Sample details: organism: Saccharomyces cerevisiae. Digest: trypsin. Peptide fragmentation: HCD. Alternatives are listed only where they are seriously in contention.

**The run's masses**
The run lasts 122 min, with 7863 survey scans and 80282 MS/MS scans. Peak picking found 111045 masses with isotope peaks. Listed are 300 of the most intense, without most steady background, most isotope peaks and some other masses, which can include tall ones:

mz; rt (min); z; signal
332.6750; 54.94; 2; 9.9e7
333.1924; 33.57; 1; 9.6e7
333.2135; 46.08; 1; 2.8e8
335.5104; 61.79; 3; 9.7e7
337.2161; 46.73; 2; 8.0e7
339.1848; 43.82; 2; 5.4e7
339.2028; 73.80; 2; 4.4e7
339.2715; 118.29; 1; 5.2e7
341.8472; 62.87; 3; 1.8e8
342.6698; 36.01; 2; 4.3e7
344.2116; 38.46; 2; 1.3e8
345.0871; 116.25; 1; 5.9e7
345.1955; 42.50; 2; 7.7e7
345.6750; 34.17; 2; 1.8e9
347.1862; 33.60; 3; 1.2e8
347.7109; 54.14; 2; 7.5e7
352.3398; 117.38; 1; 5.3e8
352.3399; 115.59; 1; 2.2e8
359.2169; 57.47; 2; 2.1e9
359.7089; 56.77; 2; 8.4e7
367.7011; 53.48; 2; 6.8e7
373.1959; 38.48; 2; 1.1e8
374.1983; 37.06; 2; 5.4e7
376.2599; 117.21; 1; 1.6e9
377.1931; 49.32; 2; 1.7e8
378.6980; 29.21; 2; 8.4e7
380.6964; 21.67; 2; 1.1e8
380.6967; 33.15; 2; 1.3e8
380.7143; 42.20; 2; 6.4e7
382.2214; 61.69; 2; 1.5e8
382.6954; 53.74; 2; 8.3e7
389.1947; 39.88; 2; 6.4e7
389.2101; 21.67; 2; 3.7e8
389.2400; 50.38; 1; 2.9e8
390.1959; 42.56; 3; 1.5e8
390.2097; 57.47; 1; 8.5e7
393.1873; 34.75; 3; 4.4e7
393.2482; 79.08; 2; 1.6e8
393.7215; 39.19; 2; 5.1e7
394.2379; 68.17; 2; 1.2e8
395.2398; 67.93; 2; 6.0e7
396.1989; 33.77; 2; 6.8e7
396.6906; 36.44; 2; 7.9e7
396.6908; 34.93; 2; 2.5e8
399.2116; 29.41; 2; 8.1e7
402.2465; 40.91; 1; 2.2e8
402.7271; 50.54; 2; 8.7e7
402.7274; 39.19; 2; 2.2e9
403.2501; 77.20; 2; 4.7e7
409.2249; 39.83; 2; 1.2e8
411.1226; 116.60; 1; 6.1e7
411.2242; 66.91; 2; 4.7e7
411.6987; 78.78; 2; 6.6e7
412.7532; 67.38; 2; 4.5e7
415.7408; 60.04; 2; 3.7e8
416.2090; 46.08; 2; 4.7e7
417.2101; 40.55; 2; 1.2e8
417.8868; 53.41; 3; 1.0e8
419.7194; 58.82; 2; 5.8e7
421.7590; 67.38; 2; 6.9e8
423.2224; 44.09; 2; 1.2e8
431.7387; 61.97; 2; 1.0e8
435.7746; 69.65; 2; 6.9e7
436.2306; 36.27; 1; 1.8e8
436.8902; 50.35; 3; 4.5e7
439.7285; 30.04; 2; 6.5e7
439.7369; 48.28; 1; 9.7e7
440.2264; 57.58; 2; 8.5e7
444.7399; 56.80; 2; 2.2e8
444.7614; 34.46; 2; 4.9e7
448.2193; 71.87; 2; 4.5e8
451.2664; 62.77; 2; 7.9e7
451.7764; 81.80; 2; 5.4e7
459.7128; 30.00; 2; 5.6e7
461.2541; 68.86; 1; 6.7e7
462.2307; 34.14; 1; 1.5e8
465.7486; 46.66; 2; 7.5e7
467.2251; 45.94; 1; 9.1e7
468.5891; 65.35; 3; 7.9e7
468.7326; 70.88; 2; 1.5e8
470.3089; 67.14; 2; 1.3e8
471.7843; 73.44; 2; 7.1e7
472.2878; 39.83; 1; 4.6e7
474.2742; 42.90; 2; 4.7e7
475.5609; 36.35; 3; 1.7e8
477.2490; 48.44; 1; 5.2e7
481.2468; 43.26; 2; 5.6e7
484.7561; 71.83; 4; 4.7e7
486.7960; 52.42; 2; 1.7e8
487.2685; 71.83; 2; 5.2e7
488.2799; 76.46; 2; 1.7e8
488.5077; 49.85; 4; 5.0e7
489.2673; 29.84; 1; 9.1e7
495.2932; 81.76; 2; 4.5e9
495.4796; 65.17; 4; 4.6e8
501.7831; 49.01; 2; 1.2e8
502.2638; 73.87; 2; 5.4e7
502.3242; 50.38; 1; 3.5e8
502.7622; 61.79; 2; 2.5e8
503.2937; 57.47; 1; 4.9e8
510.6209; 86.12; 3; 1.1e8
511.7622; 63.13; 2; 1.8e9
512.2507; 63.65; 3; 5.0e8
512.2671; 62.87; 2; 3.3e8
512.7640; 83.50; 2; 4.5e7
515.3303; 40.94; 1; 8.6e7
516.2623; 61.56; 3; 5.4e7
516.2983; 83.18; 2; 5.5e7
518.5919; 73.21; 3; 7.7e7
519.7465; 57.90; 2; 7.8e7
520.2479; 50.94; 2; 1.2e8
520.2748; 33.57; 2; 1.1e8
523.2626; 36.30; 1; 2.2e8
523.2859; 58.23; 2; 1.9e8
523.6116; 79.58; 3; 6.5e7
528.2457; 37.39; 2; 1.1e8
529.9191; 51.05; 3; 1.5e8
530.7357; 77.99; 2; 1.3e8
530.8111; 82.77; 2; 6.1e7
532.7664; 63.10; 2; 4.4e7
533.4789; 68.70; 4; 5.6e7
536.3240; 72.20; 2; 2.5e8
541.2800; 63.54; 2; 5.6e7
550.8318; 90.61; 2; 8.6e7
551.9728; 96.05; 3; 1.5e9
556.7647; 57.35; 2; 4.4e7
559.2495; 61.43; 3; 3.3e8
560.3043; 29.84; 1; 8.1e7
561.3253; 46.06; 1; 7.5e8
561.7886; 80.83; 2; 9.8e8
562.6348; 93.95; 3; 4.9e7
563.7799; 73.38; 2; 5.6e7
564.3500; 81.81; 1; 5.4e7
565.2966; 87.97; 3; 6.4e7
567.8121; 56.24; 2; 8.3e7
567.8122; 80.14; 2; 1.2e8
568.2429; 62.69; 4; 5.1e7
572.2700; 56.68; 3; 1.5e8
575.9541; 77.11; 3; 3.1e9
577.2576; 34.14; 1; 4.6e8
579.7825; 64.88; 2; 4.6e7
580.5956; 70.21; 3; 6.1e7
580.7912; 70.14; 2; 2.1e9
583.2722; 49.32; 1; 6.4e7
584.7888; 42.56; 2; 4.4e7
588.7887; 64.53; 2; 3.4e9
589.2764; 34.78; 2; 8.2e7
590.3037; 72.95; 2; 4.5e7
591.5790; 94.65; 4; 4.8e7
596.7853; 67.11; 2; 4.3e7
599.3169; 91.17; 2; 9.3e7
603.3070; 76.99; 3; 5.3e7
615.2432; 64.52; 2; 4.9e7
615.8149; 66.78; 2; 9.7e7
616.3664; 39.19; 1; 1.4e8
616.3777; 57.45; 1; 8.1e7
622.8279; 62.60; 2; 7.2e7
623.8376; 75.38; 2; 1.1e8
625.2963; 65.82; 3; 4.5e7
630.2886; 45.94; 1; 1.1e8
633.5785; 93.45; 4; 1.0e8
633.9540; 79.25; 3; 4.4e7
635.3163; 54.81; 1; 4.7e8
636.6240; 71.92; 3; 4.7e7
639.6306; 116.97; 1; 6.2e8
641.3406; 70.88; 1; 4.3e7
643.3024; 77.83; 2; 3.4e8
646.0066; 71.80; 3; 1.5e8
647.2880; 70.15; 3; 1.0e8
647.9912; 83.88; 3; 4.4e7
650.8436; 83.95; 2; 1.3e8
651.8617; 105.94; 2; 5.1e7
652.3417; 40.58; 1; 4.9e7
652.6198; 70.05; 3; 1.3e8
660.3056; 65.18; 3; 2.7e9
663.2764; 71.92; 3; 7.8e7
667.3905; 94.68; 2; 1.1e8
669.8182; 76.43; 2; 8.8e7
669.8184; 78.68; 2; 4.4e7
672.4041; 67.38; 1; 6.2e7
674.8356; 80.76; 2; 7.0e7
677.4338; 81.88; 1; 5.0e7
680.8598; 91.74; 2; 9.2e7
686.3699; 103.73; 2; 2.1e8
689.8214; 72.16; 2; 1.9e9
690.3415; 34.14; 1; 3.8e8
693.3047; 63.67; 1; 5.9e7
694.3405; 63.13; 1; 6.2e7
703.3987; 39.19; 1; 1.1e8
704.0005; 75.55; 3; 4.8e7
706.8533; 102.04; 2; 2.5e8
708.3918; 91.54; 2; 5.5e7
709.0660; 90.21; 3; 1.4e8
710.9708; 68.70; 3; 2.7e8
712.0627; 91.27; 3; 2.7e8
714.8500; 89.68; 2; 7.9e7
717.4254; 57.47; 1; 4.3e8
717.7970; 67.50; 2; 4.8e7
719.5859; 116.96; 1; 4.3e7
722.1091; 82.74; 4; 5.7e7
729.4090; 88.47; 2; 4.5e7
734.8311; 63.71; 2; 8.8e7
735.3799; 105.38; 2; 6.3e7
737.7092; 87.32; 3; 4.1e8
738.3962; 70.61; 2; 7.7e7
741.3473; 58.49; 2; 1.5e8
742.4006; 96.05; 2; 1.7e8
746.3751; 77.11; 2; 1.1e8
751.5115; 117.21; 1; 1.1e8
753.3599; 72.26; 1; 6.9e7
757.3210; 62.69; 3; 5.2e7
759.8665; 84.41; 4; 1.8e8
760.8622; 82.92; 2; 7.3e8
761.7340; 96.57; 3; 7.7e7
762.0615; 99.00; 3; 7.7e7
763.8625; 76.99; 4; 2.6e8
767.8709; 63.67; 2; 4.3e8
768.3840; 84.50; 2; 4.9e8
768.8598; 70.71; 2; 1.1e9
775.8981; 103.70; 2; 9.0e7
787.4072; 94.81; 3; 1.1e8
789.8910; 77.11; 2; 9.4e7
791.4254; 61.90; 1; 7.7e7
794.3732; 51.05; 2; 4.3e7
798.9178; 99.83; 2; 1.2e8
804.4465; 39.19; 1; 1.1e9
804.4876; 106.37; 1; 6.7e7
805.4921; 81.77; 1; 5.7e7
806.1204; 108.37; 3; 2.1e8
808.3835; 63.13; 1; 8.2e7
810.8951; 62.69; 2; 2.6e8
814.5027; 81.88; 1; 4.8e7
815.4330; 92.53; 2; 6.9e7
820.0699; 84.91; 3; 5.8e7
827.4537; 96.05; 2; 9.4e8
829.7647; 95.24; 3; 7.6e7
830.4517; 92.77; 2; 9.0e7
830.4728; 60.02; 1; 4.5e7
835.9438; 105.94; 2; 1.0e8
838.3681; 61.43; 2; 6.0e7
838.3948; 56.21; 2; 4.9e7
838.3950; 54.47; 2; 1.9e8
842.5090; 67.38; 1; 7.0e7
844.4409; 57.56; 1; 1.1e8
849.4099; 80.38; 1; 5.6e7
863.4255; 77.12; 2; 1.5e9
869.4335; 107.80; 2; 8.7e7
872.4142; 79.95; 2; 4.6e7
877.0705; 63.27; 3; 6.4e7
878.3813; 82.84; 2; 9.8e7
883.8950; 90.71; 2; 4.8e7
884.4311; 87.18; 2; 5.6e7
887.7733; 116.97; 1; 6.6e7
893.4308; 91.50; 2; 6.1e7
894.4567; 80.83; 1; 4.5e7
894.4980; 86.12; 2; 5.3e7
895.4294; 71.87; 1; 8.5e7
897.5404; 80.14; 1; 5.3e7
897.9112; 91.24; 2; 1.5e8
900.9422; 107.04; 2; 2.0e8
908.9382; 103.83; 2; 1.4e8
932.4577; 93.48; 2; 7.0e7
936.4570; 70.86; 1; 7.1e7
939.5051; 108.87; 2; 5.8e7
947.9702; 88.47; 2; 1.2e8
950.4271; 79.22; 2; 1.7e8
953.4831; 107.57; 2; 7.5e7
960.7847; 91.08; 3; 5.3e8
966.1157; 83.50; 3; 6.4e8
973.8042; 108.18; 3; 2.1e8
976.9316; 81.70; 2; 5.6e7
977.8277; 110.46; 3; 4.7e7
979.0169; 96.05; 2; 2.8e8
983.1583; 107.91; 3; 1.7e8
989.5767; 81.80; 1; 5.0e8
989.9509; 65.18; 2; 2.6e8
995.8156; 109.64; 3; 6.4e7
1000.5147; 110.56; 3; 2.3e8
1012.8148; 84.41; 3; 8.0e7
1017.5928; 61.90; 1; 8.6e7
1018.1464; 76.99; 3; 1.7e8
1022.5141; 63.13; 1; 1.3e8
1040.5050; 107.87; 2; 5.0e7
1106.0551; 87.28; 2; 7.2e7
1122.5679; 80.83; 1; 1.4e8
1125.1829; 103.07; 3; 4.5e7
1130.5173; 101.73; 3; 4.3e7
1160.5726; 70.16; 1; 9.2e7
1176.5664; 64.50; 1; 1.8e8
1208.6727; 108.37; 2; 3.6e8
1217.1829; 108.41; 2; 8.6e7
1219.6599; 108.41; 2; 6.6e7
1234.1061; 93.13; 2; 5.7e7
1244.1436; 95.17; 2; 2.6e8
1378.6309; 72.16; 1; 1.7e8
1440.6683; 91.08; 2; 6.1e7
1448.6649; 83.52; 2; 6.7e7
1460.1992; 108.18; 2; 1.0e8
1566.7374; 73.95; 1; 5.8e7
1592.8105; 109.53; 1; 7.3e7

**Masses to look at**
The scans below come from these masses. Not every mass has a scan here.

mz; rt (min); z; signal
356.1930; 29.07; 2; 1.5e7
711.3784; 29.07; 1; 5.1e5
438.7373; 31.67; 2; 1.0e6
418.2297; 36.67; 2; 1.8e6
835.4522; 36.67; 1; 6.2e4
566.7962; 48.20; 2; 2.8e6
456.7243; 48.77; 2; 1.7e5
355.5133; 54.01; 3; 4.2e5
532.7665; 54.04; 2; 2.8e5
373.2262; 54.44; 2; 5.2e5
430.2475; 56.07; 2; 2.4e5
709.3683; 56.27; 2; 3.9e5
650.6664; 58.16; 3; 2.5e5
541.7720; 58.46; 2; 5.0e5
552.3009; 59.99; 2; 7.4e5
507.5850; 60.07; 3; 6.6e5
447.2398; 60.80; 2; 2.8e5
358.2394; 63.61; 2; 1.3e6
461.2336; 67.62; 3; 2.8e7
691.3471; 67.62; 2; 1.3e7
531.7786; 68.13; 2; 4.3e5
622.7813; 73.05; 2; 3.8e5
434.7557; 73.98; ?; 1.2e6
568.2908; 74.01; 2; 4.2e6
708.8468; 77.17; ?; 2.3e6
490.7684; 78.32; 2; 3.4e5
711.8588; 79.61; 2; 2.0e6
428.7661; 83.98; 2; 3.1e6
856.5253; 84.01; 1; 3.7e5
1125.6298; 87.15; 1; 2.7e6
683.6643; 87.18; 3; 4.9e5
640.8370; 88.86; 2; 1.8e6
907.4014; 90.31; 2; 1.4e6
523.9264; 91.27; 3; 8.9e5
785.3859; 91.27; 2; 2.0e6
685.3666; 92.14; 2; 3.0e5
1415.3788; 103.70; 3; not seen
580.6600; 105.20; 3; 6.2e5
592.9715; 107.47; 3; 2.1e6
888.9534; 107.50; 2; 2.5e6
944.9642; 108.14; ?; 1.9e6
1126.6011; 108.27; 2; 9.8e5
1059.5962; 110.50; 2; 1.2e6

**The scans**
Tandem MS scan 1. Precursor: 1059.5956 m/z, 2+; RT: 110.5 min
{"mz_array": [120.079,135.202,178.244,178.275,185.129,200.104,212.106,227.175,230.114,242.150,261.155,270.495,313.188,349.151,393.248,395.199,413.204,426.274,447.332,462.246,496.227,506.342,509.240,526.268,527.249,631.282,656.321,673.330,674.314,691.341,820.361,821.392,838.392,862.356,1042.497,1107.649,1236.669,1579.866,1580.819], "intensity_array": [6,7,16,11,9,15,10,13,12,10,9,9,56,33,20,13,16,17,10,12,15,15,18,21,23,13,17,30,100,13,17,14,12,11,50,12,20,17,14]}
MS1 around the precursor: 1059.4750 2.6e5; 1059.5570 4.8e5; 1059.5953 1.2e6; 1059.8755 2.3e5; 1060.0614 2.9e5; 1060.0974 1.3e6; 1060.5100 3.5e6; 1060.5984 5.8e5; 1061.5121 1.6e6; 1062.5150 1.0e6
Peak identities: [(393.25, "y3"), (506.34, "y4"), (1107.65, "y9"), (1579.87, "y13"), (185.13, "b2"), (313.19, "b3"), (426.27, "b4"), (120.08, "immonium F")]
Call: LAQLLDDLEFNQVIIFVK 0.90

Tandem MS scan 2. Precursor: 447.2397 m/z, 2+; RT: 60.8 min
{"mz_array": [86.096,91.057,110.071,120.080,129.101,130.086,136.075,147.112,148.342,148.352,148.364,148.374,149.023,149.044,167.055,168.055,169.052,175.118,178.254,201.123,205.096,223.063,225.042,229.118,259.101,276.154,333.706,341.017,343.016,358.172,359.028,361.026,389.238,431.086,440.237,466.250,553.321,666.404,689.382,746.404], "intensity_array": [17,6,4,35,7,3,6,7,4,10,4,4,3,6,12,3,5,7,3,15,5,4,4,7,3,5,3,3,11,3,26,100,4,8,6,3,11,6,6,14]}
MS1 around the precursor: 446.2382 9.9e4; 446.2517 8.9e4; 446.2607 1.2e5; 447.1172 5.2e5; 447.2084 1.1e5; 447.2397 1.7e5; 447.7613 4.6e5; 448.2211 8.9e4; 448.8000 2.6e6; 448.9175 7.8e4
Peak identities: [(147.11, "y1"), (276.15, "y2"), (389.24, "y3"), (689.38, "y6"), (746.40, "y7"), (205.10, "b2"), (129.10, "y1-H2O"), (130.09, "y1-NH3"), (259.10, "internal-GSN"), (358.17, "internal-GSNV"), (86.10, "immonium L/I"), (120.08, "immonium F")]
Call: FGSNVIEK 0.99

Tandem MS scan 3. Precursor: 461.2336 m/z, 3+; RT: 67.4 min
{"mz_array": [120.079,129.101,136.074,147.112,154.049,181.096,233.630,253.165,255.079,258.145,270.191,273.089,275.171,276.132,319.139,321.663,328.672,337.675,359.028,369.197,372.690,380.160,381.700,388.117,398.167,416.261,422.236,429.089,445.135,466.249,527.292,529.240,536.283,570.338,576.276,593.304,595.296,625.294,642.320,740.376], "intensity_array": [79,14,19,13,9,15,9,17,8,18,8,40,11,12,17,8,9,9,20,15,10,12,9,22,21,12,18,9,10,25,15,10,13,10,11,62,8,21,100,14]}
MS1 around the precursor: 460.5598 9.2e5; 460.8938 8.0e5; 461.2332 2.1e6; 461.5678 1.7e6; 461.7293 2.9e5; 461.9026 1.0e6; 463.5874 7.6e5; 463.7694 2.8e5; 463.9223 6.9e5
Peak identities: [(147.11, "y1"), (275.17, "y2"), (422.24, "y3"), (536.28, "y4"), (593.30, "y5"), (740.38, "y6"), (270.19, "b2"), (527.29, "b4"), (642.32, "b5"), (321.66, "b5^2"), (129.10, "y1-H2O"), (258.15, "y2-NH3"), (576.28, "y5-NH3"), (253.17, "b2-NH3"), (625.29, "b5-NH3"), (276.13, "internal-FQ"), (319.14, "internal-FGN"), (120.08, "immonium F")]
Call: IREQDFGNFQK 0.99

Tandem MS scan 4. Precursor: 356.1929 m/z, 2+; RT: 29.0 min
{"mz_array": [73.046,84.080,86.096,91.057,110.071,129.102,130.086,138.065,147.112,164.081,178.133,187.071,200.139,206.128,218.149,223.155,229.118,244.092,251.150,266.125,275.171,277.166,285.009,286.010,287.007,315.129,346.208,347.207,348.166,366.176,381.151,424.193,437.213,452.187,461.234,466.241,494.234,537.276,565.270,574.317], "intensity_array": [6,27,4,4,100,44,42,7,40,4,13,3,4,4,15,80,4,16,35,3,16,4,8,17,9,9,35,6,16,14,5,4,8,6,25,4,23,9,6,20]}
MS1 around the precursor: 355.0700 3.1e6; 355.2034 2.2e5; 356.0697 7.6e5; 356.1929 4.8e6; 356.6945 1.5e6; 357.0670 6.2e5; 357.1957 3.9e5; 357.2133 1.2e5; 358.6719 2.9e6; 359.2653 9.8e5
Peak identities: [(147.11, "y1"), (218.15, "y2"), (275.17, "y3"), (346.21, "y4"), (461.23, "y5"), (574.32, "y6"), (251.15, "b2"), (366.18, "b3"), (437.21, "b4"), (494.23, "b5"), (565.27, "b6"), (129.10, "y1-H2O"), (130.09, "y1-NH3"), (200.14, "y2-H2O"), (348.17, "b3-H2O"), (223.16, "a2"), (466.24, "a5"), (537.28, "a6"), (187.07, "internal-DA"), (229.12, "internal-ID"), (244.09, "internal-DAG"), (315.13, "internal-DAGA"), (84.08, "immonium K-NH3"), (86.10, "immonium L/I"), (110.07, "immonium H")]
Call: HIDAGAK 0.99

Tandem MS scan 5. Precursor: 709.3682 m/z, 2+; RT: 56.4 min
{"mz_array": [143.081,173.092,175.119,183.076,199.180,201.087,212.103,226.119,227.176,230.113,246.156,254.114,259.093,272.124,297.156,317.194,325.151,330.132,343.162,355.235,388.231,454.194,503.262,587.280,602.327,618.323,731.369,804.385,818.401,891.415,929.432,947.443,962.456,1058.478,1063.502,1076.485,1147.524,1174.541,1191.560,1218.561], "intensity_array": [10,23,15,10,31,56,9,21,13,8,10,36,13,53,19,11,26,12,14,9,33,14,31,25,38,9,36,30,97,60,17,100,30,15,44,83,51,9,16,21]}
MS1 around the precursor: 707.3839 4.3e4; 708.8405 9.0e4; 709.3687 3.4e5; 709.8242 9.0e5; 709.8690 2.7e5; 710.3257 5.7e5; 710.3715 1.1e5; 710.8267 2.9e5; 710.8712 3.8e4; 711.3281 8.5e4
Peak identities: [(175.12, "y1"), (618.32, "y5"), (804.39, "y7"), (891.42, "y8"), (962.46, "y9"), (1063.50, "y10"), (1191.56, "y11"), (227.18, "b2"), (355.24, "b3"), (1174.54, "y11-NH3"), (587.28, "y11-H2O^2"), (199.18, "a2"), (343.16, "internal-DVQ")]
Call: LIQTASGEDVQTR 0.99

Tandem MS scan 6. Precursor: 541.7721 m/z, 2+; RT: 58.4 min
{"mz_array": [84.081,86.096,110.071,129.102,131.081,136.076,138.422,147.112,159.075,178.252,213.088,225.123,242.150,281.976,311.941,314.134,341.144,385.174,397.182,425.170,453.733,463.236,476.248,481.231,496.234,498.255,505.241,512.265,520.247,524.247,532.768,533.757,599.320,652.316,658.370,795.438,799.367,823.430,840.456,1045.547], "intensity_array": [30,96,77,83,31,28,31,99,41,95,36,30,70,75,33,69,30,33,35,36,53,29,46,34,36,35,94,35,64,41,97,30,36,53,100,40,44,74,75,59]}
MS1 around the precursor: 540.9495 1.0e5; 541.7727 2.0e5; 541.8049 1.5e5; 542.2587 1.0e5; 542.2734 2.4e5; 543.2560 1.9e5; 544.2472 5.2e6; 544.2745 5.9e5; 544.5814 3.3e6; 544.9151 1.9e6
Peak identities: [(147.11, "y1"), (658.37, "y6"), (795.44, "y7"), (498.26, "y9^2"), (159.08, "b2"), (425.17, "b4"), (652.32, "b7"), (799.37, "b8"), (129.10, "y1-H2O"), (453.73, "y8-H2O^2"), (131.08, "a2"), (397.18, "a4"), (532.77, "precursor-H2O^2"), (84.08, "immonium K-NH3"), (86.10, "immonium L/I"), (110.07, "immonium H")]
Call: SAEHGIGFHK 0.99

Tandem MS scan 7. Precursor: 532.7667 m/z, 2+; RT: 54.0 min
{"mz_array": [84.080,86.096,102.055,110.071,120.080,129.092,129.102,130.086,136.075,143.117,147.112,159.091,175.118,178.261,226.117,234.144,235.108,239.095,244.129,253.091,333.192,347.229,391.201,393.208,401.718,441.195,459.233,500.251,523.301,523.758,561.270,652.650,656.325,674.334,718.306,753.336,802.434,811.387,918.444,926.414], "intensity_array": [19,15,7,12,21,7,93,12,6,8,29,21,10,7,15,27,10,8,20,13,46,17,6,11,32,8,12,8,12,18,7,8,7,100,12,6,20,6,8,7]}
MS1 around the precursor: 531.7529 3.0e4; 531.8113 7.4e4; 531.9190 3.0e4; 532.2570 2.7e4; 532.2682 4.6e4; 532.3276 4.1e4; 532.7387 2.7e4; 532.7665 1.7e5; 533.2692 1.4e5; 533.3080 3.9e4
Peak identities: [(147.11, "y1"), (234.14, "y2"), (347.23, "y3"), (674.33, "y6"), (802.43, "y7"), (401.72, "y7^2"), (459.23, "y8^2"), (391.20, "b3"), (718.31, "b6"), (129.10, "y1-H2O"), (130.09, "y1-NH3"), (656.33, "y6-H2O"), (393.21, "y7-NH3^2"), (235.11, "a2"), (523.76, "precursor-H2O^2"), (244.13, "internal-DK"), (441.20, "internal-PDDL"), (84.08, "immonium K-NH3"), (86.10, "immonium L/I"), (120.08, "immonium F")]
Call: FDKPDDLSK 0.99

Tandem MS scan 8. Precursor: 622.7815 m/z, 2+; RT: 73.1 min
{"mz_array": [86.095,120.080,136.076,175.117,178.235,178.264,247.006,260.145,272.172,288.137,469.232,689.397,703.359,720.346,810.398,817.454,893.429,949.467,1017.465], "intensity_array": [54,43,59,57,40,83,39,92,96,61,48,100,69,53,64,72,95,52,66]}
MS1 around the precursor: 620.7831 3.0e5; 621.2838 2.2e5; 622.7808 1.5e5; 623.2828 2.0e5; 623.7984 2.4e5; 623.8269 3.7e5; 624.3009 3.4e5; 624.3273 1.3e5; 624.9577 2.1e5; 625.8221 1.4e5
Peak identities: [(175.12, "y1"), (272.17, "y2"), (810.40, "y6"), (288.14, "b2"), (893.43, "y7-CH4SO"), (260.15, "a2"), (86.10, "immonium L/I"), (120.08, "immonium F"), (136.08, "immonium Y")]
Call: C[+71.0371]LM[+15.9949]NNFYPR 0.65; anything else 0.35

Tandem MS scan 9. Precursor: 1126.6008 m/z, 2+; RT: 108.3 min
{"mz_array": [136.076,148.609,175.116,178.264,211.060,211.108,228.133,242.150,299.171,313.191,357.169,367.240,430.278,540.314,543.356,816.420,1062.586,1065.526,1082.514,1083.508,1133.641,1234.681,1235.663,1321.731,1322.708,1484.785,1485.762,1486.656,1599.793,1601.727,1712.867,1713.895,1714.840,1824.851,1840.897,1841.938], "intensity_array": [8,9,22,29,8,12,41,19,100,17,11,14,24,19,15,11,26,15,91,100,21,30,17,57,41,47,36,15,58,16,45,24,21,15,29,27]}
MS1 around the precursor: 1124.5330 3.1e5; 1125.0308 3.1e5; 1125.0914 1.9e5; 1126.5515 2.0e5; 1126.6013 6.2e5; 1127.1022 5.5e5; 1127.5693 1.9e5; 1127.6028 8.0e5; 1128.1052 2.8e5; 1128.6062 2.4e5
Peak identities: [(175.12, "y1"), (430.28, "y4"), (543.36, "y5"), (1062.59, "y9"), (1133.64, "y10"), (1234.68, "y11"), (1321.73, "y12"), (1484.79, "y13"), (1599.79, "y14"), (1712.87, "y15"), (228.13, "b2"), (299.17, "b3"), (540.31, "b5"), (211.11, "b2-NH3"), (242.15, "internal-IQ"), (136.08, "immonium Y")]
Call: INAIQLDYSTANEYIIAAIR 0.99

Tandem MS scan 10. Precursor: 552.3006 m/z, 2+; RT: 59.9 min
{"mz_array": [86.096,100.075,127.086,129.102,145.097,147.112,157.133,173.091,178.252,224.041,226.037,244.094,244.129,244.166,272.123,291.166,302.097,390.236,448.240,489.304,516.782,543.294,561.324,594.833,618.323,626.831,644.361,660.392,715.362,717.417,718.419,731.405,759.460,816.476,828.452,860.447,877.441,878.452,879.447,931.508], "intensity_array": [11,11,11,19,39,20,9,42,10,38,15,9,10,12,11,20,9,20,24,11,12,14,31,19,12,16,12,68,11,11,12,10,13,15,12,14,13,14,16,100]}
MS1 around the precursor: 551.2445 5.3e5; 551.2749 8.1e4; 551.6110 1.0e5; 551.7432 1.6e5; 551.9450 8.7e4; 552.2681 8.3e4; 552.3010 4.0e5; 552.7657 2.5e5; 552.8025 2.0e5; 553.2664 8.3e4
Peak identities: [(147.11, "y1"), (448.24, "y4"), (561.32, "y5"), (660.39, "y6"), (759.46, "y7"), (816.48, "y8"), (931.51, "y9"), (516.78, "y10^2"), (173.09, "b2"), (828.45, "b9"), (129.10, "y1-H2O"), (145.10, "a2"), (543.29, "precursor-H2O^2"), (272.12, "internal-N[Deamidated]GV"), (86.10, "immonium L/I")]
Call: ATN[Deamidated]GVVIATEK 0.99

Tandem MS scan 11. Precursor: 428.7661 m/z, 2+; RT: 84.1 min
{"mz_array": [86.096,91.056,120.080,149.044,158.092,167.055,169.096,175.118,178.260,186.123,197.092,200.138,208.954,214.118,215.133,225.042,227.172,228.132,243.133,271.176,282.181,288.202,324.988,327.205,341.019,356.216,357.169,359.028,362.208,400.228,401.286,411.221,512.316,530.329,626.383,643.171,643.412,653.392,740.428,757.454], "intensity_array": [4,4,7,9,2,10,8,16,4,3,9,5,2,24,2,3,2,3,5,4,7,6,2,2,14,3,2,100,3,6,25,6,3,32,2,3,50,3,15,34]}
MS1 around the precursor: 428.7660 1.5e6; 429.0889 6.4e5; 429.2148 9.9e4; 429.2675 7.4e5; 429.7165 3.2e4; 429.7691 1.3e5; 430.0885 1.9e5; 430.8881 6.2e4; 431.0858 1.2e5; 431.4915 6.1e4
Peak identities: [(175.12, "y1"), (288.20, "y2"), (401.29, "y3"), (530.33, "y4"), (643.41, "y5"), (757.45, "y6"), (214.12, "b2"), (327.21, "b3"), (158.09, "y1-NH3"), (271.18, "y2-NH3"), (512.32, "y4-H2O"), (626.38, "y5-NH3"), (740.43, "y6-NH3"), (197.09, "b2-NH3"), (186.12, "a2"), (200.14, "internal-NL-CO"), (227.17, "internal-IL"), (228.13, "internal-NL"), (243.13, "internal-LE"), (356.22, "internal-LEI"), (86.10, "immonium L/I")]
Call: VNLEILR 0.99

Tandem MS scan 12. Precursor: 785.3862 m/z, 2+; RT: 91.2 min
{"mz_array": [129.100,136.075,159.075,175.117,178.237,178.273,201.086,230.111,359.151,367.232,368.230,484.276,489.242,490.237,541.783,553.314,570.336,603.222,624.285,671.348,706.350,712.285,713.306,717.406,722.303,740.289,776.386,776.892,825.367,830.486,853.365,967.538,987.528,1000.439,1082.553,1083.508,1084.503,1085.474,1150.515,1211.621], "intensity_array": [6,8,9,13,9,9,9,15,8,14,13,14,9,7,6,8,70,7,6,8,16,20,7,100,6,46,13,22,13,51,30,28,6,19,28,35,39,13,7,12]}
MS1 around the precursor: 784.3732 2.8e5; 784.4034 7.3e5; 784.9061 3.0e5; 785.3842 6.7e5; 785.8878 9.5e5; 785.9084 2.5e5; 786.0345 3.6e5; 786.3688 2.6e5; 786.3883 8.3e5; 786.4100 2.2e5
Peak identities: [(175.12, "y1"), (570.34, "y5"), (717.41, "y6"), (830.49, "y7"), (967.54, "y8"), (484.28, "y8^2"), (1082.55, "y9"), (541.78, "y9^2"), (1211.62, "y10"), (706.35, "y12^2"), (159.08, "b2"), (230.11, "b3"), (359.15, "b4"), (603.22, "b6"), (740.29, "b7"), (853.37, "b8"), (1000.44, "b9"), (553.31, "y5-NH3"), (1150.52, "b11-H2O"), (712.29, "a7"), (825.37, "a8"), (776.39, "precursor-H2O^2"), (201.09, "internal-AE"), (776.89, "precursor-H2O^2 13C")]
Call: SAAEEDHIFPANLR 0.99

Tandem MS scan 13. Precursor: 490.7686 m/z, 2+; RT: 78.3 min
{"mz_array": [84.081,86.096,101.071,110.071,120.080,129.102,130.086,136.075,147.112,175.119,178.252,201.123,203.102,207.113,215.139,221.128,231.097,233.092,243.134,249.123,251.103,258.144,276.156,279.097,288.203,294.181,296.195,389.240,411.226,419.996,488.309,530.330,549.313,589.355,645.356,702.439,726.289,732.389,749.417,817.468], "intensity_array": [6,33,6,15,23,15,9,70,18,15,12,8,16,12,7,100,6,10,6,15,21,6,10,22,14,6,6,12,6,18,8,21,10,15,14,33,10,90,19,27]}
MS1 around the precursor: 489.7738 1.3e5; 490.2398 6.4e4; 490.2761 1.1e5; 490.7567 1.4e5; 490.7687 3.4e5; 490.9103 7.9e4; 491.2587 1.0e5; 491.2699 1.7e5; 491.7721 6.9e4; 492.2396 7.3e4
Peak identities: [(147.11, "y1"), (276.16, "y2"), (389.24, "y3"), (488.31, "y4"), (589.36, "y5"), (702.44, "y6"), (817.47, "y7"), (279.10, "b2"), (129.10, "y1-H2O"), (130.09, "y1-NH3"), (258.14, "y2-H2O"), (251.10, "a2"), (84.08, "immonium K-NH3"), (86.10, "immonium L/I"), (136.08, "immonium Y")]
Call: YDLTVIEK 0.99

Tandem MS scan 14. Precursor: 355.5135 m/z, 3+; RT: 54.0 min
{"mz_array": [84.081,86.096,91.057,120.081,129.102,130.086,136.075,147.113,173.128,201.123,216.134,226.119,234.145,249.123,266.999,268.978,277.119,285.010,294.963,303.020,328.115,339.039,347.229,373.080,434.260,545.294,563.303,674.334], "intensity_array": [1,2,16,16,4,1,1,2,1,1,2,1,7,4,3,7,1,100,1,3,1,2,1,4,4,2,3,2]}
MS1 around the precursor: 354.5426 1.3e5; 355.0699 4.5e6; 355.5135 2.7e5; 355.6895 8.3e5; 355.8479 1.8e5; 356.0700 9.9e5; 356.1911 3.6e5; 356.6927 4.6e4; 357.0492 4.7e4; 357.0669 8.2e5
Same neutral mass as scan 7, at another charge and at about the same time. Shared peaks include that scan's y1, y2, y3 and y6.
Peak identities: [(147.11, "y1"), (234.15, "y2"), (347.23, "y3"), (674.33, "y6"), (129.10, "y1-H2O"), (130.09, "y1-NH3"), (216.13, "y2-H2O"), (84.08, "immonium K-NH3"), (86.10, "immonium L/I"), (120.08, "immonium F")]
Call: FDKPDDLSK 0.99

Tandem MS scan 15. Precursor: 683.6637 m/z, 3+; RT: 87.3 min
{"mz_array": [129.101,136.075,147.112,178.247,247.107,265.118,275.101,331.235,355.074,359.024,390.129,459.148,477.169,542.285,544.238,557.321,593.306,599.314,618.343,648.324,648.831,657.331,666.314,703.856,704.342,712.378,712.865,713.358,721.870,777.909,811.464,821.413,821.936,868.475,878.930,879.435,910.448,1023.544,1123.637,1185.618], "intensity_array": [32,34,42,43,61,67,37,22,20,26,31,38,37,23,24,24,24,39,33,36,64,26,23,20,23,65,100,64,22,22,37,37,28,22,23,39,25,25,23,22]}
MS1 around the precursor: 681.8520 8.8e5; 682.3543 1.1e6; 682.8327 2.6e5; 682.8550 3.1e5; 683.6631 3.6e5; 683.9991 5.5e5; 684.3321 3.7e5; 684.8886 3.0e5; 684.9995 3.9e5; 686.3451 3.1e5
Peak identities: [(147.11, "y1"), (331.24, "y3"), (618.34, "y6"), (868.48, "y8"), (1185.62, "y11"), (593.31, "y11^2"), (657.33, "y12^2"), (777.91, "y14^2"), (821.41, "y15^2"), (878.93, "y16^2"), (129.10, "y1-H2O"), (648.32, "y12-H2O^2"), (648.83, "y12-NH3^2"), (712.87, "y13-NH3^2"), (275.10, "b2-H2O"), (390.13, "b3-H2O"), (477.17, "b4-H2O"), (265.12, "a2"), (136.08, "immonium Y"), (879.44, "y16^2 13C")]
Call: EYDSLQQSTEHLATDLAK 0.99

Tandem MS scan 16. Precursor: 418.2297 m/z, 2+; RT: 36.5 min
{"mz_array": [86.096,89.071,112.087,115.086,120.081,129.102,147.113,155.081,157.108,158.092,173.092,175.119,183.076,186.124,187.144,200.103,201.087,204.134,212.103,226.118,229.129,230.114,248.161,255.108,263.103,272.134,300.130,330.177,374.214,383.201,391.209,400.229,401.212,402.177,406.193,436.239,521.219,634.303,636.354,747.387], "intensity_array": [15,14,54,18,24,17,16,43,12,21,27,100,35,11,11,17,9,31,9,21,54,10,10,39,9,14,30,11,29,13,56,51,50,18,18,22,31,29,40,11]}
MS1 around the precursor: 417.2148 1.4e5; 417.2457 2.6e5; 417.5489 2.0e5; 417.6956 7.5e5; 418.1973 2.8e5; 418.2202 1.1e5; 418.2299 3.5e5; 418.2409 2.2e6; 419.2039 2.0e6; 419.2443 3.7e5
Peak identities: [(147.11, "y1"), (248.16, "y2"), (436.24, "y4"), (636.35, "y6"), (200.10, "b2"), (129.10, "y1-H2O"), (747.39, "y7-NH3"), (183.08, "b2-NH3"), (86.10, "immonium L/I")]
Call: AQSISTTK 0.98

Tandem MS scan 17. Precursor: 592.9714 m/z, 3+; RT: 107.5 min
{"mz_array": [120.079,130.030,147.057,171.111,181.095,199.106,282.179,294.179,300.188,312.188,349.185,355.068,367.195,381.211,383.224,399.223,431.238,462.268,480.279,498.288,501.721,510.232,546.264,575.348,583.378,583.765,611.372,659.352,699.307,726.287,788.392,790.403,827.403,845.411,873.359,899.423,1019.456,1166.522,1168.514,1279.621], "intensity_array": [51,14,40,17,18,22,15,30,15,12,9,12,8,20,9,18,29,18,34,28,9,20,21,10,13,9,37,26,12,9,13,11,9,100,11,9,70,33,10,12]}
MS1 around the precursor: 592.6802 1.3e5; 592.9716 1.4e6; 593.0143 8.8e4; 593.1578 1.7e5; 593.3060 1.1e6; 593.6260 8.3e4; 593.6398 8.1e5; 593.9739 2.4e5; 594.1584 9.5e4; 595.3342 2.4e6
Peak identities: [(294.18, "y2"), (431.24, "y3"), (546.26, "y4"), (659.35, "y5"), (788.39, "y6"), (845.41, "y7"), (1019.46, "y8"), (510.23, "y8^2"), (1166.52, "y9"), (583.77, "y9^2"), (199.11, "b2"), (312.19, "b3"), (399.22, "b4"), (498.29, "b5"), (611.37, "b6"), (827.40, "y7-H2O"), (501.72, "y8-NH3^2"), (181.10, "b2-H2O"), (381.21, "b4-H2O"), (480.28, "b5-H2O"), (171.11, "a2"), (583.38, "a6"), (282.18, "internal-LSV-H2O"), (300.19, "internal-LSV"), (120.08, "immonium F")]
Call: PTLSVLFC[+71.0371]GEIDHFK 0.90

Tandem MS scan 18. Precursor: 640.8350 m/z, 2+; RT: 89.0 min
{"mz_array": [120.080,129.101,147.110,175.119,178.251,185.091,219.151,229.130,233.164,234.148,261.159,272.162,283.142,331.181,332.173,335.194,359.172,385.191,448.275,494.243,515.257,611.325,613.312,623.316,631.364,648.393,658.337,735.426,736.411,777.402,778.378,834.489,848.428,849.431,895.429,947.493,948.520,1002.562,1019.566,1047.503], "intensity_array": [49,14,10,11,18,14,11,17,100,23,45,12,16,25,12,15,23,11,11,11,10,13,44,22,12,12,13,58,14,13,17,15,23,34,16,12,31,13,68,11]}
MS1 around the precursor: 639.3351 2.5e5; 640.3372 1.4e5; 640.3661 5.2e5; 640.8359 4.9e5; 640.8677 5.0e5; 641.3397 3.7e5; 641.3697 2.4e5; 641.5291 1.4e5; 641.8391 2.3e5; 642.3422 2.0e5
Peak identities: -
Call: unassigned
Several fragments fit a peptide of similar m/z: FLANVSTVLTSK [z=2] - b2 261.16, y3 335.19, y4 448.28, y6 648.39, y7 735.43, y8 834.49

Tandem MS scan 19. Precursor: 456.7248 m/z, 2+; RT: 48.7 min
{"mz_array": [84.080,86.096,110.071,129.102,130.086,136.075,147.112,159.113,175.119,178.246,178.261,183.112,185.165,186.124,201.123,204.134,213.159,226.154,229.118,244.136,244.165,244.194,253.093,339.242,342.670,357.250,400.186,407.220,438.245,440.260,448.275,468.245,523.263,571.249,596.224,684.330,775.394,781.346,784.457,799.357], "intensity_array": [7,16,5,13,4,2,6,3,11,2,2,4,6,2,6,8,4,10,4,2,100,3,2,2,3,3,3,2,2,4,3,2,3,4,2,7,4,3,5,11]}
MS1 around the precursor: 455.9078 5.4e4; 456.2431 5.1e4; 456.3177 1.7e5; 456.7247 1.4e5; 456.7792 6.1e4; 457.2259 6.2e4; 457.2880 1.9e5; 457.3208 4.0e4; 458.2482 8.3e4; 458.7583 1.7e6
Peak identities: [(147.11, "y1"), (204.13, "y2"), (571.25, "y5"), (684.33, "y6"), (342.67, "y6^2"), (799.36, "y7"), (400.19, "y7^2"), (229.12, "b2"), (129.10, "y1-H2O"), (130.09, "y1-NH3"), (186.12, "y2-H2O"), (781.35, "y7-H2O"), (201.12, "a2"), (84.08, "immonium K-NH3"), (86.10, "immonium L/I"), (110.07, "immonium H")]
Call: IDLDHDGK 0.99

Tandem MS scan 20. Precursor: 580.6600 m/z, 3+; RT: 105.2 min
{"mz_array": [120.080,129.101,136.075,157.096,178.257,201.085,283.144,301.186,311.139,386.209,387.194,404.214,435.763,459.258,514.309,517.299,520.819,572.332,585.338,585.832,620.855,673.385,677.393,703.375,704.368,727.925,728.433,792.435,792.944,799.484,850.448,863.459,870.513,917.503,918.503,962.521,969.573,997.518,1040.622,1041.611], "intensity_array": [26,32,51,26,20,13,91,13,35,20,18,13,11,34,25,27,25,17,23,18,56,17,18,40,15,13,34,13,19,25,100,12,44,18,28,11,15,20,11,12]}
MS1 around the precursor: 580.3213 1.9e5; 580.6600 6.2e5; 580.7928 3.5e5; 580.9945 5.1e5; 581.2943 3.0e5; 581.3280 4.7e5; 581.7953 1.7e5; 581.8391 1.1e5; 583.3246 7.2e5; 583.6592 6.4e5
Peak identities: [(514.31, "y5"), (728.43, "y7"), (799.48, "y8"), (870.51, "y9"), (435.76, "y9^2"), (969.57, "y10"), (1040.62, "y11"), (520.82, "y11^2"), (585.34, "y12^2"), (620.86, "y13^2"), (677.39, "y14^2"), (727.93, "y15^2"), (792.44, "y16^2"), (157.10, "b2"), (387.19, "b4"), (129.10, "a2")]
Call: GVETLAEAVAATLGPKGR 0.99

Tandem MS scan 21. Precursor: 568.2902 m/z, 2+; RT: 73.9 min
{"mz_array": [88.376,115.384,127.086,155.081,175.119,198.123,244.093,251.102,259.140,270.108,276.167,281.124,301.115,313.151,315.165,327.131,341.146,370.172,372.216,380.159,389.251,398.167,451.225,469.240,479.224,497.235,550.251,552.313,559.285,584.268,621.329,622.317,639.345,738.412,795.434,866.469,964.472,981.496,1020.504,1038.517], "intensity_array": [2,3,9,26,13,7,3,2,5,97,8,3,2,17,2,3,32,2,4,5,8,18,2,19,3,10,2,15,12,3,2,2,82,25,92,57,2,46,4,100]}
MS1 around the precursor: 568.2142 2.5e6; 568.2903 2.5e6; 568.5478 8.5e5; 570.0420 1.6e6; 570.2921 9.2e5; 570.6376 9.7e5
Peak identities: [(175.12, "y1"), (276.17, "y2"), (389.25, "y3"), (552.31, "y4"), (639.35, "y5"), (738.41, "y6"), (795.43, "y7"), (866.47, "y8"), (981.50, "y9"), (1038.52, "y10"), (155.08, "b2"), (270.11, "b3"), (341.15, "b4"), (398.17, "b5"), (497.24, "b6"), (584.27, "b7"), (259.14, "y2-NH3"), (621.33, "y5-H2O"), (622.32, "y5-NH3"), (964.47, "y9-NH3"), (1020.50, "y10-H2O"), (380.16, "b5-H2O"), (479.22, "b6-H2O"), (127.09, "a2"), (313.15, "a4"), (370.17, "a5"), (469.24, "a6"), (559.29, "precursor-H2O^2"), (244.09, "internal-GDA"), (251.10, "internal-SY"), (301.12, "internal-GDAG"), (315.17, "internal-AGVS")]
Call: PGDAGVSYLTR 0.99

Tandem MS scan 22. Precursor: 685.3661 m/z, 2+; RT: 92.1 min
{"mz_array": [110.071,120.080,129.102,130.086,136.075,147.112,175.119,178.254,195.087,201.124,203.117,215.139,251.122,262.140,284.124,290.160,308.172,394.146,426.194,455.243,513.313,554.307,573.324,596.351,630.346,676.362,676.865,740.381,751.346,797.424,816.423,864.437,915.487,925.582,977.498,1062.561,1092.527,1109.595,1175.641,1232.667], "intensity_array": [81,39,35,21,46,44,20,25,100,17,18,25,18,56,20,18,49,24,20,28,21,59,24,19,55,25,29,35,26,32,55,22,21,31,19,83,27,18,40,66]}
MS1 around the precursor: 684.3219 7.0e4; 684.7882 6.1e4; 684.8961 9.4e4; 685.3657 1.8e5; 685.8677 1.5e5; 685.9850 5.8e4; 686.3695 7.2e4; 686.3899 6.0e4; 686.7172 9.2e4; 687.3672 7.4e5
Peak identities: [(147.11, "y1"), (262.14, "y2"), (573.32, "y5"), (630.35, "y6"), (816.42, "y7"), (915.49, "y8"), (1062.56, "y9"), (1175.64, "y10"), (1232.67, "y11"), (195.09, "b2"), (308.17, "b3"), (455.24, "b4"), (554.31, "b5"), (740.38, "b6"), (129.10, "y1-H2O"), (130.09, "y1-NH3"), (290.16, "b3-H2O"), (977.50, "b9-H2O"), (676.36, "precursor-H2O^2"), (215.14, "internal-TI"), (110.07, "immonium H"), (120.08, "immonium F"), (676.87, "precursor-H2O^2 13C")]
Call: HGIFVWGPTIDK 0.99

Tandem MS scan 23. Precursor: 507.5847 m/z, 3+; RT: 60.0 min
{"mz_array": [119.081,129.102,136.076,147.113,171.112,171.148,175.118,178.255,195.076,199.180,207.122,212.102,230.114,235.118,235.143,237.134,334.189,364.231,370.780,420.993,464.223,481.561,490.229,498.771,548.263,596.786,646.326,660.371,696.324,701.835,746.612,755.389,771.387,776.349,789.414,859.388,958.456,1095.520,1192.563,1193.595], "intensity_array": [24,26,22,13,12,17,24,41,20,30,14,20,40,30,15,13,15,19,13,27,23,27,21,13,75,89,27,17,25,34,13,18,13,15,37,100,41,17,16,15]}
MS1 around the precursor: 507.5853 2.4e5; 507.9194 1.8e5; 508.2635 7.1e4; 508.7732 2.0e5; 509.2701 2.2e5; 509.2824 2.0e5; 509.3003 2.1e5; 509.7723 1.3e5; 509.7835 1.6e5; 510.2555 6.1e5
Peak identities: [(147.11, "y1"), (696.32, "y6"), (859.39, "y7"), (958.46, "y8"), (1095.52, "y9"), (548.26, "y9^2"), (1192.56, "y10"), (596.79, "y10^2"), (646.33, "y11^2"), (230.11, "b2"), (129.10, "y1-H2O"), (701.84, "y12-NH3^2"), (212.10, "b2-H2O"), (235.12, "internal-PH"), (237.13, "internal-HV"), (334.19, "internal-VPH"), (136.08, "immonium Y")]
Call: TQVPHVYTM[Dioxidation]SPTK 0.85; anything else 0.15

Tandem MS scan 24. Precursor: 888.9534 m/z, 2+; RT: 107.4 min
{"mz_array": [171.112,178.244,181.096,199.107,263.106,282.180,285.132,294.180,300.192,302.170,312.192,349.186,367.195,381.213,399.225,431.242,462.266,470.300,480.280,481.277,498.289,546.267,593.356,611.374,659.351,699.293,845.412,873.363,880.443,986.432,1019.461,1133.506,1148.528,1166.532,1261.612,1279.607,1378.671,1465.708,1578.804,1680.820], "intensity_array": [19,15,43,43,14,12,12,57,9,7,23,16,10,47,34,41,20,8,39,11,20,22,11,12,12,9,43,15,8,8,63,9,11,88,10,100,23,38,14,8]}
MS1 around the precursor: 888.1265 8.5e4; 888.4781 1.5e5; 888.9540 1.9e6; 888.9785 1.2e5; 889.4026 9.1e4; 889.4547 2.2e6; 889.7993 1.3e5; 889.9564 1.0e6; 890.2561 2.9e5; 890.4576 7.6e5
The same neutral mass as scan 17, at another charge and at about the same time. Recurring here: scan 17's b6, y2, y3, y4, y5, y7, y8 and y9.
Peak identities: [(294.18, "y2"), (431.24, "y3"), (546.27, "y4"), (659.35, "y5"), (845.41, "y7"), (1019.46, "y8"), (1166.53, "y9"), (1279.61, "y10"), (1378.67, "y11"), (1465.71, "y12"), (1578.80, "y13"), (199.11, "b2"), (312.19, "b3"), (399.23, "b4"), (498.29, "b5"), (611.37, "b6"), (1148.53, "y9-H2O"), (1261.61, "y10-H2O"), (181.10, "b2-H2O"), (381.21, "b4-H2O"), (480.28, "b5-H2O"), (593.36, "b6-H2O"), (171.11, "a2"), (470.30, "a5"), (880.44, "precursor-NH3^2"), (282.18, "internal-LSV-H2O"), (285.13, "internal-HF"), (300.19, "internal-LSV"), (302.17, "internal-TLS")]
Call: PTLSVLFC[+71.0371]GEIDHFK 0.90

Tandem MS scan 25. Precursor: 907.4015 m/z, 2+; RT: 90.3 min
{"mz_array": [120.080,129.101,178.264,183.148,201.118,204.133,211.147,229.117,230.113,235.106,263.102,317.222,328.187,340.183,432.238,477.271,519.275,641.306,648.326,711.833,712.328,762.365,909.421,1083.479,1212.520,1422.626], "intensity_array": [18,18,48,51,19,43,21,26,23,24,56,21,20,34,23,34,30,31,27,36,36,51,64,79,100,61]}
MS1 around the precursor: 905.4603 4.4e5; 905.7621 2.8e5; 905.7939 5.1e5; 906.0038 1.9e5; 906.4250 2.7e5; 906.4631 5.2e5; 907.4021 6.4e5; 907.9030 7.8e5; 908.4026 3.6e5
Peak identities: [(204.13, "y2"), (317.22, "y3"), (432.24, "y4"), (519.28, "y5"), (648.33, "y6"), (762.37, "y7"), (909.42, "y8"), (1083.48, "y9"), (1212.52, "y10"), (711.83, "y12^2"), (263.10, "b2"), (129.10, "y1-H2O"), (235.11, "a2"), (229.12, "internal-DL"), (120.08, "immonium F")]
Call: FDEPIEC[+71.0371]FNESDLGK 0.90

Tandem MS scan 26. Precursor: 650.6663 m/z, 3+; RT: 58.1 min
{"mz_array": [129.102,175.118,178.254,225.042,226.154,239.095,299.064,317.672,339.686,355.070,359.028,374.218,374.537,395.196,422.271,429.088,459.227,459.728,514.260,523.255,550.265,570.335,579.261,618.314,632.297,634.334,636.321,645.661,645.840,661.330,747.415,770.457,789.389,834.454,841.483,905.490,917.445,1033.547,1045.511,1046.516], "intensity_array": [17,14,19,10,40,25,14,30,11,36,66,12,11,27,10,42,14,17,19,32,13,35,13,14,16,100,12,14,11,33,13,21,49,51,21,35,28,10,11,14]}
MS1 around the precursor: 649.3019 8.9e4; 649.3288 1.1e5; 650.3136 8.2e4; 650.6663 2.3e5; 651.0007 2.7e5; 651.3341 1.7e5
Peak identities: [(175.12, "y1"), (634.33, "y5"), (317.67, "y5^2"), (747.42, "y6"), (374.22, "y6^2"), (834.45, "y7"), (905.49, "y8"), (1033.55, "y9"), (514.26, "b4"), (661.33, "b5"), (789.39, "b6"), (395.20, "b6^2"), (917.45, "b7"), (459.23, "b7^2"), (1045.51, "b8"), (523.26, "b8^2"), (570.34, "y5-CH4SO"), (770.46, "y7-CH4SO"), (636.32, "y11-H2O^2"), (550.27, "b9-NH3^2")]
Call: VREEFQQQASLPSM[Oxidation]KR 0.99

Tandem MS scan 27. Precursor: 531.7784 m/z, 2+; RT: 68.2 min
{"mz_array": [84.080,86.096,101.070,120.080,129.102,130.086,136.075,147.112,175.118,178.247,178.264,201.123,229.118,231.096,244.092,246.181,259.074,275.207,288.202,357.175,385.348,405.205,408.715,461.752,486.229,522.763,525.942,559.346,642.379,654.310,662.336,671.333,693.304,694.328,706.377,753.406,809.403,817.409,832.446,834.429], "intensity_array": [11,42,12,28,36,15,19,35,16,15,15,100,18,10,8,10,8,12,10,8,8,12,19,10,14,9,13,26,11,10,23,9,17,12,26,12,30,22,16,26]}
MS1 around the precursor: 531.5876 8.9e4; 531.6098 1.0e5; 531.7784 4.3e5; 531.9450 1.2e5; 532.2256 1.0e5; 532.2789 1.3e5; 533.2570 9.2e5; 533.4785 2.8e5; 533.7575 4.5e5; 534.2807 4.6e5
Peak identities: [(147.11, "y1"), (246.18, "y2"), (559.35, "y5"), (706.38, "y6"), (834.43, "y7"), (229.12, "b2"), (357.18, "b3"), (129.10, "y1-H2O"), (130.09, "y1-NH3"), (642.38, "y6-CH4SO"), (817.41, "y7-NH3"), (408.72, "y7-H2O^2"), (201.12, "a2"), (84.08, "immonium K-NH3"), (86.10, "immonium L/I"), (101.07, "immonium Q")]
Call: DLQM[Oxidation]AELVK 0.99

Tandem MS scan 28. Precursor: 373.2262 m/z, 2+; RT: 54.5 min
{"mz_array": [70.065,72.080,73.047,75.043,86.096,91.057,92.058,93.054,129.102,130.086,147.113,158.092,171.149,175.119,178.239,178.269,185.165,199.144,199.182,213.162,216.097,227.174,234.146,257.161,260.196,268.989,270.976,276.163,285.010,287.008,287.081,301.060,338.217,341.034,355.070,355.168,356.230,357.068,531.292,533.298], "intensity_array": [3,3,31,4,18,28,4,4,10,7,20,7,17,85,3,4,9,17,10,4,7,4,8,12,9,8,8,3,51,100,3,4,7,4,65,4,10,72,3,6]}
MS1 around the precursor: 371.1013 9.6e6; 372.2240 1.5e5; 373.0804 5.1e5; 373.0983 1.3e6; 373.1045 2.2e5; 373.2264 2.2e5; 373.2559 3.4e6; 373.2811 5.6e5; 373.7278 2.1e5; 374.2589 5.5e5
Peak identities: -
Call: unknown

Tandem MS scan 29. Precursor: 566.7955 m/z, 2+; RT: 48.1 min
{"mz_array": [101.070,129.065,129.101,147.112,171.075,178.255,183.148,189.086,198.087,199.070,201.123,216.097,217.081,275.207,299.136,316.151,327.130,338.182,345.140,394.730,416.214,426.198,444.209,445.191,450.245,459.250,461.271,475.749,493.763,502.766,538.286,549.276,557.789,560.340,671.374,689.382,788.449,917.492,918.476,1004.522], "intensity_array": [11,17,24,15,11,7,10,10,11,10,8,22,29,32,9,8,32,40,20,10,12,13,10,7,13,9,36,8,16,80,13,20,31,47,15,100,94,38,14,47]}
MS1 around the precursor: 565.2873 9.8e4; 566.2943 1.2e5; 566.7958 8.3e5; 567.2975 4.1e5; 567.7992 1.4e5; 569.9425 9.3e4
Peak identities: [(147.11, "y1"), (275.21, "y2"), (461.27, "y4"), (560.34, "y5"), (689.38, "y6"), (788.45, "y7"), (394.73, "y7^2"), (917.49, "y8"), (459.25, "y8^2"), (1004.52, "y9"), (502.77, "y9^2"), (538.29, "y10^2"), (129.07, "b2"), (216.10, "b3"), (345.14, "b4"), (444.21, "b5"), (129.10, "y1-H2O"), (671.37, "y6-H2O"), (450.25, "y8-H2O^2"), (493.76, "y9-H2O^2"), (198.09, "b3-H2O"), (327.13, "b4-H2O"), (426.20, "b5-H2O"), (101.07, "a2"), (416.21, "a5"), (557.79, "precursor-H2O^2"), (189.09, "internal-SE-CO"), (199.07, "internal-SE-H2O"), (217.08, "internal-SE"), (316.15, "internal-SEV"), (445.19, "internal-SEVE")]
Call: GASEVEVGEKK 0.99

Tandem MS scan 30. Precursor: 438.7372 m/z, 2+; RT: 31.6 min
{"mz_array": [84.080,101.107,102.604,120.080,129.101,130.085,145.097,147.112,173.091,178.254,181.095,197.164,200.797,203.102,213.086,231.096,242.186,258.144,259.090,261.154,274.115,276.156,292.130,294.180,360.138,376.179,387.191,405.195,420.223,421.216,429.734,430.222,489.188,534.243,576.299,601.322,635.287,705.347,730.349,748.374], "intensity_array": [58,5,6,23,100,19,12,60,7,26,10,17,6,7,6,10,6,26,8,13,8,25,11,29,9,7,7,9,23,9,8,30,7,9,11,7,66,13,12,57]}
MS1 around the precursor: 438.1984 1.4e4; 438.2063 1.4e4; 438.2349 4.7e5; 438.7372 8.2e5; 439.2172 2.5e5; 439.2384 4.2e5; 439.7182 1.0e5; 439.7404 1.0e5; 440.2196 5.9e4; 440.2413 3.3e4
Peak identities: [(147.11, "y1"), (276.16, "y2"), (405.20, "y3"), (534.24, "y4"), (635.29, "y5"), (748.37, "y6"), (242.19, "b2"), (601.32, "b5"), (730.35, "b6"), (129.10, "y1-H2O"), (130.09, "y1-NH3"), (258.14, "y2-H2O"), (387.19, "y3-H2O"), (101.11, "a1"), (429.73, "precursor-H2O^2"), (430.22, "precursor-NH3^2"), (203.10, "internal-TE-CO"), (213.09, "internal-TE-H2O"), (231.10, "internal-TE"), (259.09, "internal-EE"), (360.14, "internal-TEE"), (84.08, "immonium K-NH3")]
Call: KLTEEEK 0.99

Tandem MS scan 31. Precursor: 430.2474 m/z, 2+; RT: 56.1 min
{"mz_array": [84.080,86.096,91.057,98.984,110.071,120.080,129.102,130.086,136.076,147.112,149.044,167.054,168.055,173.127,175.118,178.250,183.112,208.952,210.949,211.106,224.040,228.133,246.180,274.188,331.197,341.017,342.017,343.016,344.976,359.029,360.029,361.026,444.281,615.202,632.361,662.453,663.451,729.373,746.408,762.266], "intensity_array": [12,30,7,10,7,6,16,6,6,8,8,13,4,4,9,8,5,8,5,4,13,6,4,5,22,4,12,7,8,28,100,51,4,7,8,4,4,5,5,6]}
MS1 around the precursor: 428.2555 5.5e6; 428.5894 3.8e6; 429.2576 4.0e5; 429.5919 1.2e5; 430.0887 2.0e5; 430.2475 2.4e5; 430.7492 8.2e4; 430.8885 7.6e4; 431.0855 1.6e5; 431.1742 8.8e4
Peak identities: -
Call: unidentified

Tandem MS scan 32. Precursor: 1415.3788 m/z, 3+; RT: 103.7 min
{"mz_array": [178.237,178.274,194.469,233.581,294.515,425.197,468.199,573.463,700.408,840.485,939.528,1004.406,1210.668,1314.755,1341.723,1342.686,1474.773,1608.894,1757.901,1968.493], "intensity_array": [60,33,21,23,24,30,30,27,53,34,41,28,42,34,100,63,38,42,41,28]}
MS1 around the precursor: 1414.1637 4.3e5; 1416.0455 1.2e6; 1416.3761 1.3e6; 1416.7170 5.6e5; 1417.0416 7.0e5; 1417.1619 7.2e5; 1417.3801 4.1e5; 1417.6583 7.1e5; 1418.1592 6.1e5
Peak identities: -
Call: unassigned

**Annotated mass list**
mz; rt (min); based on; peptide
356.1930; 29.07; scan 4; HIDAGAK
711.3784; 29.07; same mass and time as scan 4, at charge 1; HIDAGAK
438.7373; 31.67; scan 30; KLTEEEK
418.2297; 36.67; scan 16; AQSISTTK
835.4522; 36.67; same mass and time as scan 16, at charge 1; AQSISTTK
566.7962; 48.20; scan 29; GASEVEVGEKK
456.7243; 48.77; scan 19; IDLDHDGK
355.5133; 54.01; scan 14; FDKPDDLSK
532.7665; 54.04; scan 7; FDKPDDLSK
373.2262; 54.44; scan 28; unassigned
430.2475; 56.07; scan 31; unassigned
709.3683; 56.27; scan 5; LIQTASGEDVQTR
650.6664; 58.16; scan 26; VREEFQQQASLPSM[Oxidation]KR
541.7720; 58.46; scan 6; SAEHGIGFHK
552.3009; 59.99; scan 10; ATN[Deamidated]GVVIATEK
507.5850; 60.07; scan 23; TQVPHVYTM[Dioxidation]SPTK
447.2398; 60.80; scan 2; FGSNVIEK
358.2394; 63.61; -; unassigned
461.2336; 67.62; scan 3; IREQDFGNFQK
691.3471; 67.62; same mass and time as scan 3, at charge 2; IREQDFGNFQK
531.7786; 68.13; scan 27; DLQM[Oxidation]AELVK
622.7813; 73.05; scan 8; C[+71.0371]LM[+15.9949]NNFYPR (uncertain)
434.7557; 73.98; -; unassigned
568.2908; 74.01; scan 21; PGDAGVSYLTR
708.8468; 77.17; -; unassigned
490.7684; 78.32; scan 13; YDLTVIEK
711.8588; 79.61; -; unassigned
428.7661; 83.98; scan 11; VNLEILR
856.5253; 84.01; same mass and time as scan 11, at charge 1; VNLEILR
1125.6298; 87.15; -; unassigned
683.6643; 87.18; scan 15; EYDSLQQSTEHLATDLAK
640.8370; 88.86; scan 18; unassigned
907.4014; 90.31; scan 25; FDEPIEC[+71.0371]FNESDLGK
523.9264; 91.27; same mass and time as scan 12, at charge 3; SAAEEDHIFPANLR
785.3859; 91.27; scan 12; SAAEEDHIFPANLR
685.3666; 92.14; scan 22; HGIFVWGPTIDK
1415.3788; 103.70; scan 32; unassigned
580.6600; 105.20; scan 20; GVETLAEAVAATLGPKGR
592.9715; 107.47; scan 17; PTLSVLFC[+71.0371]GEIDHFK
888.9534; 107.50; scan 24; PTLSVLFC[+71.0371]GEIDHFK
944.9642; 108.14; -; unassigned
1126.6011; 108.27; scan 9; INAIQLDYSTANEYIIAAIR
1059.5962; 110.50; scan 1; LAQLLDDLEFNQVIIFVK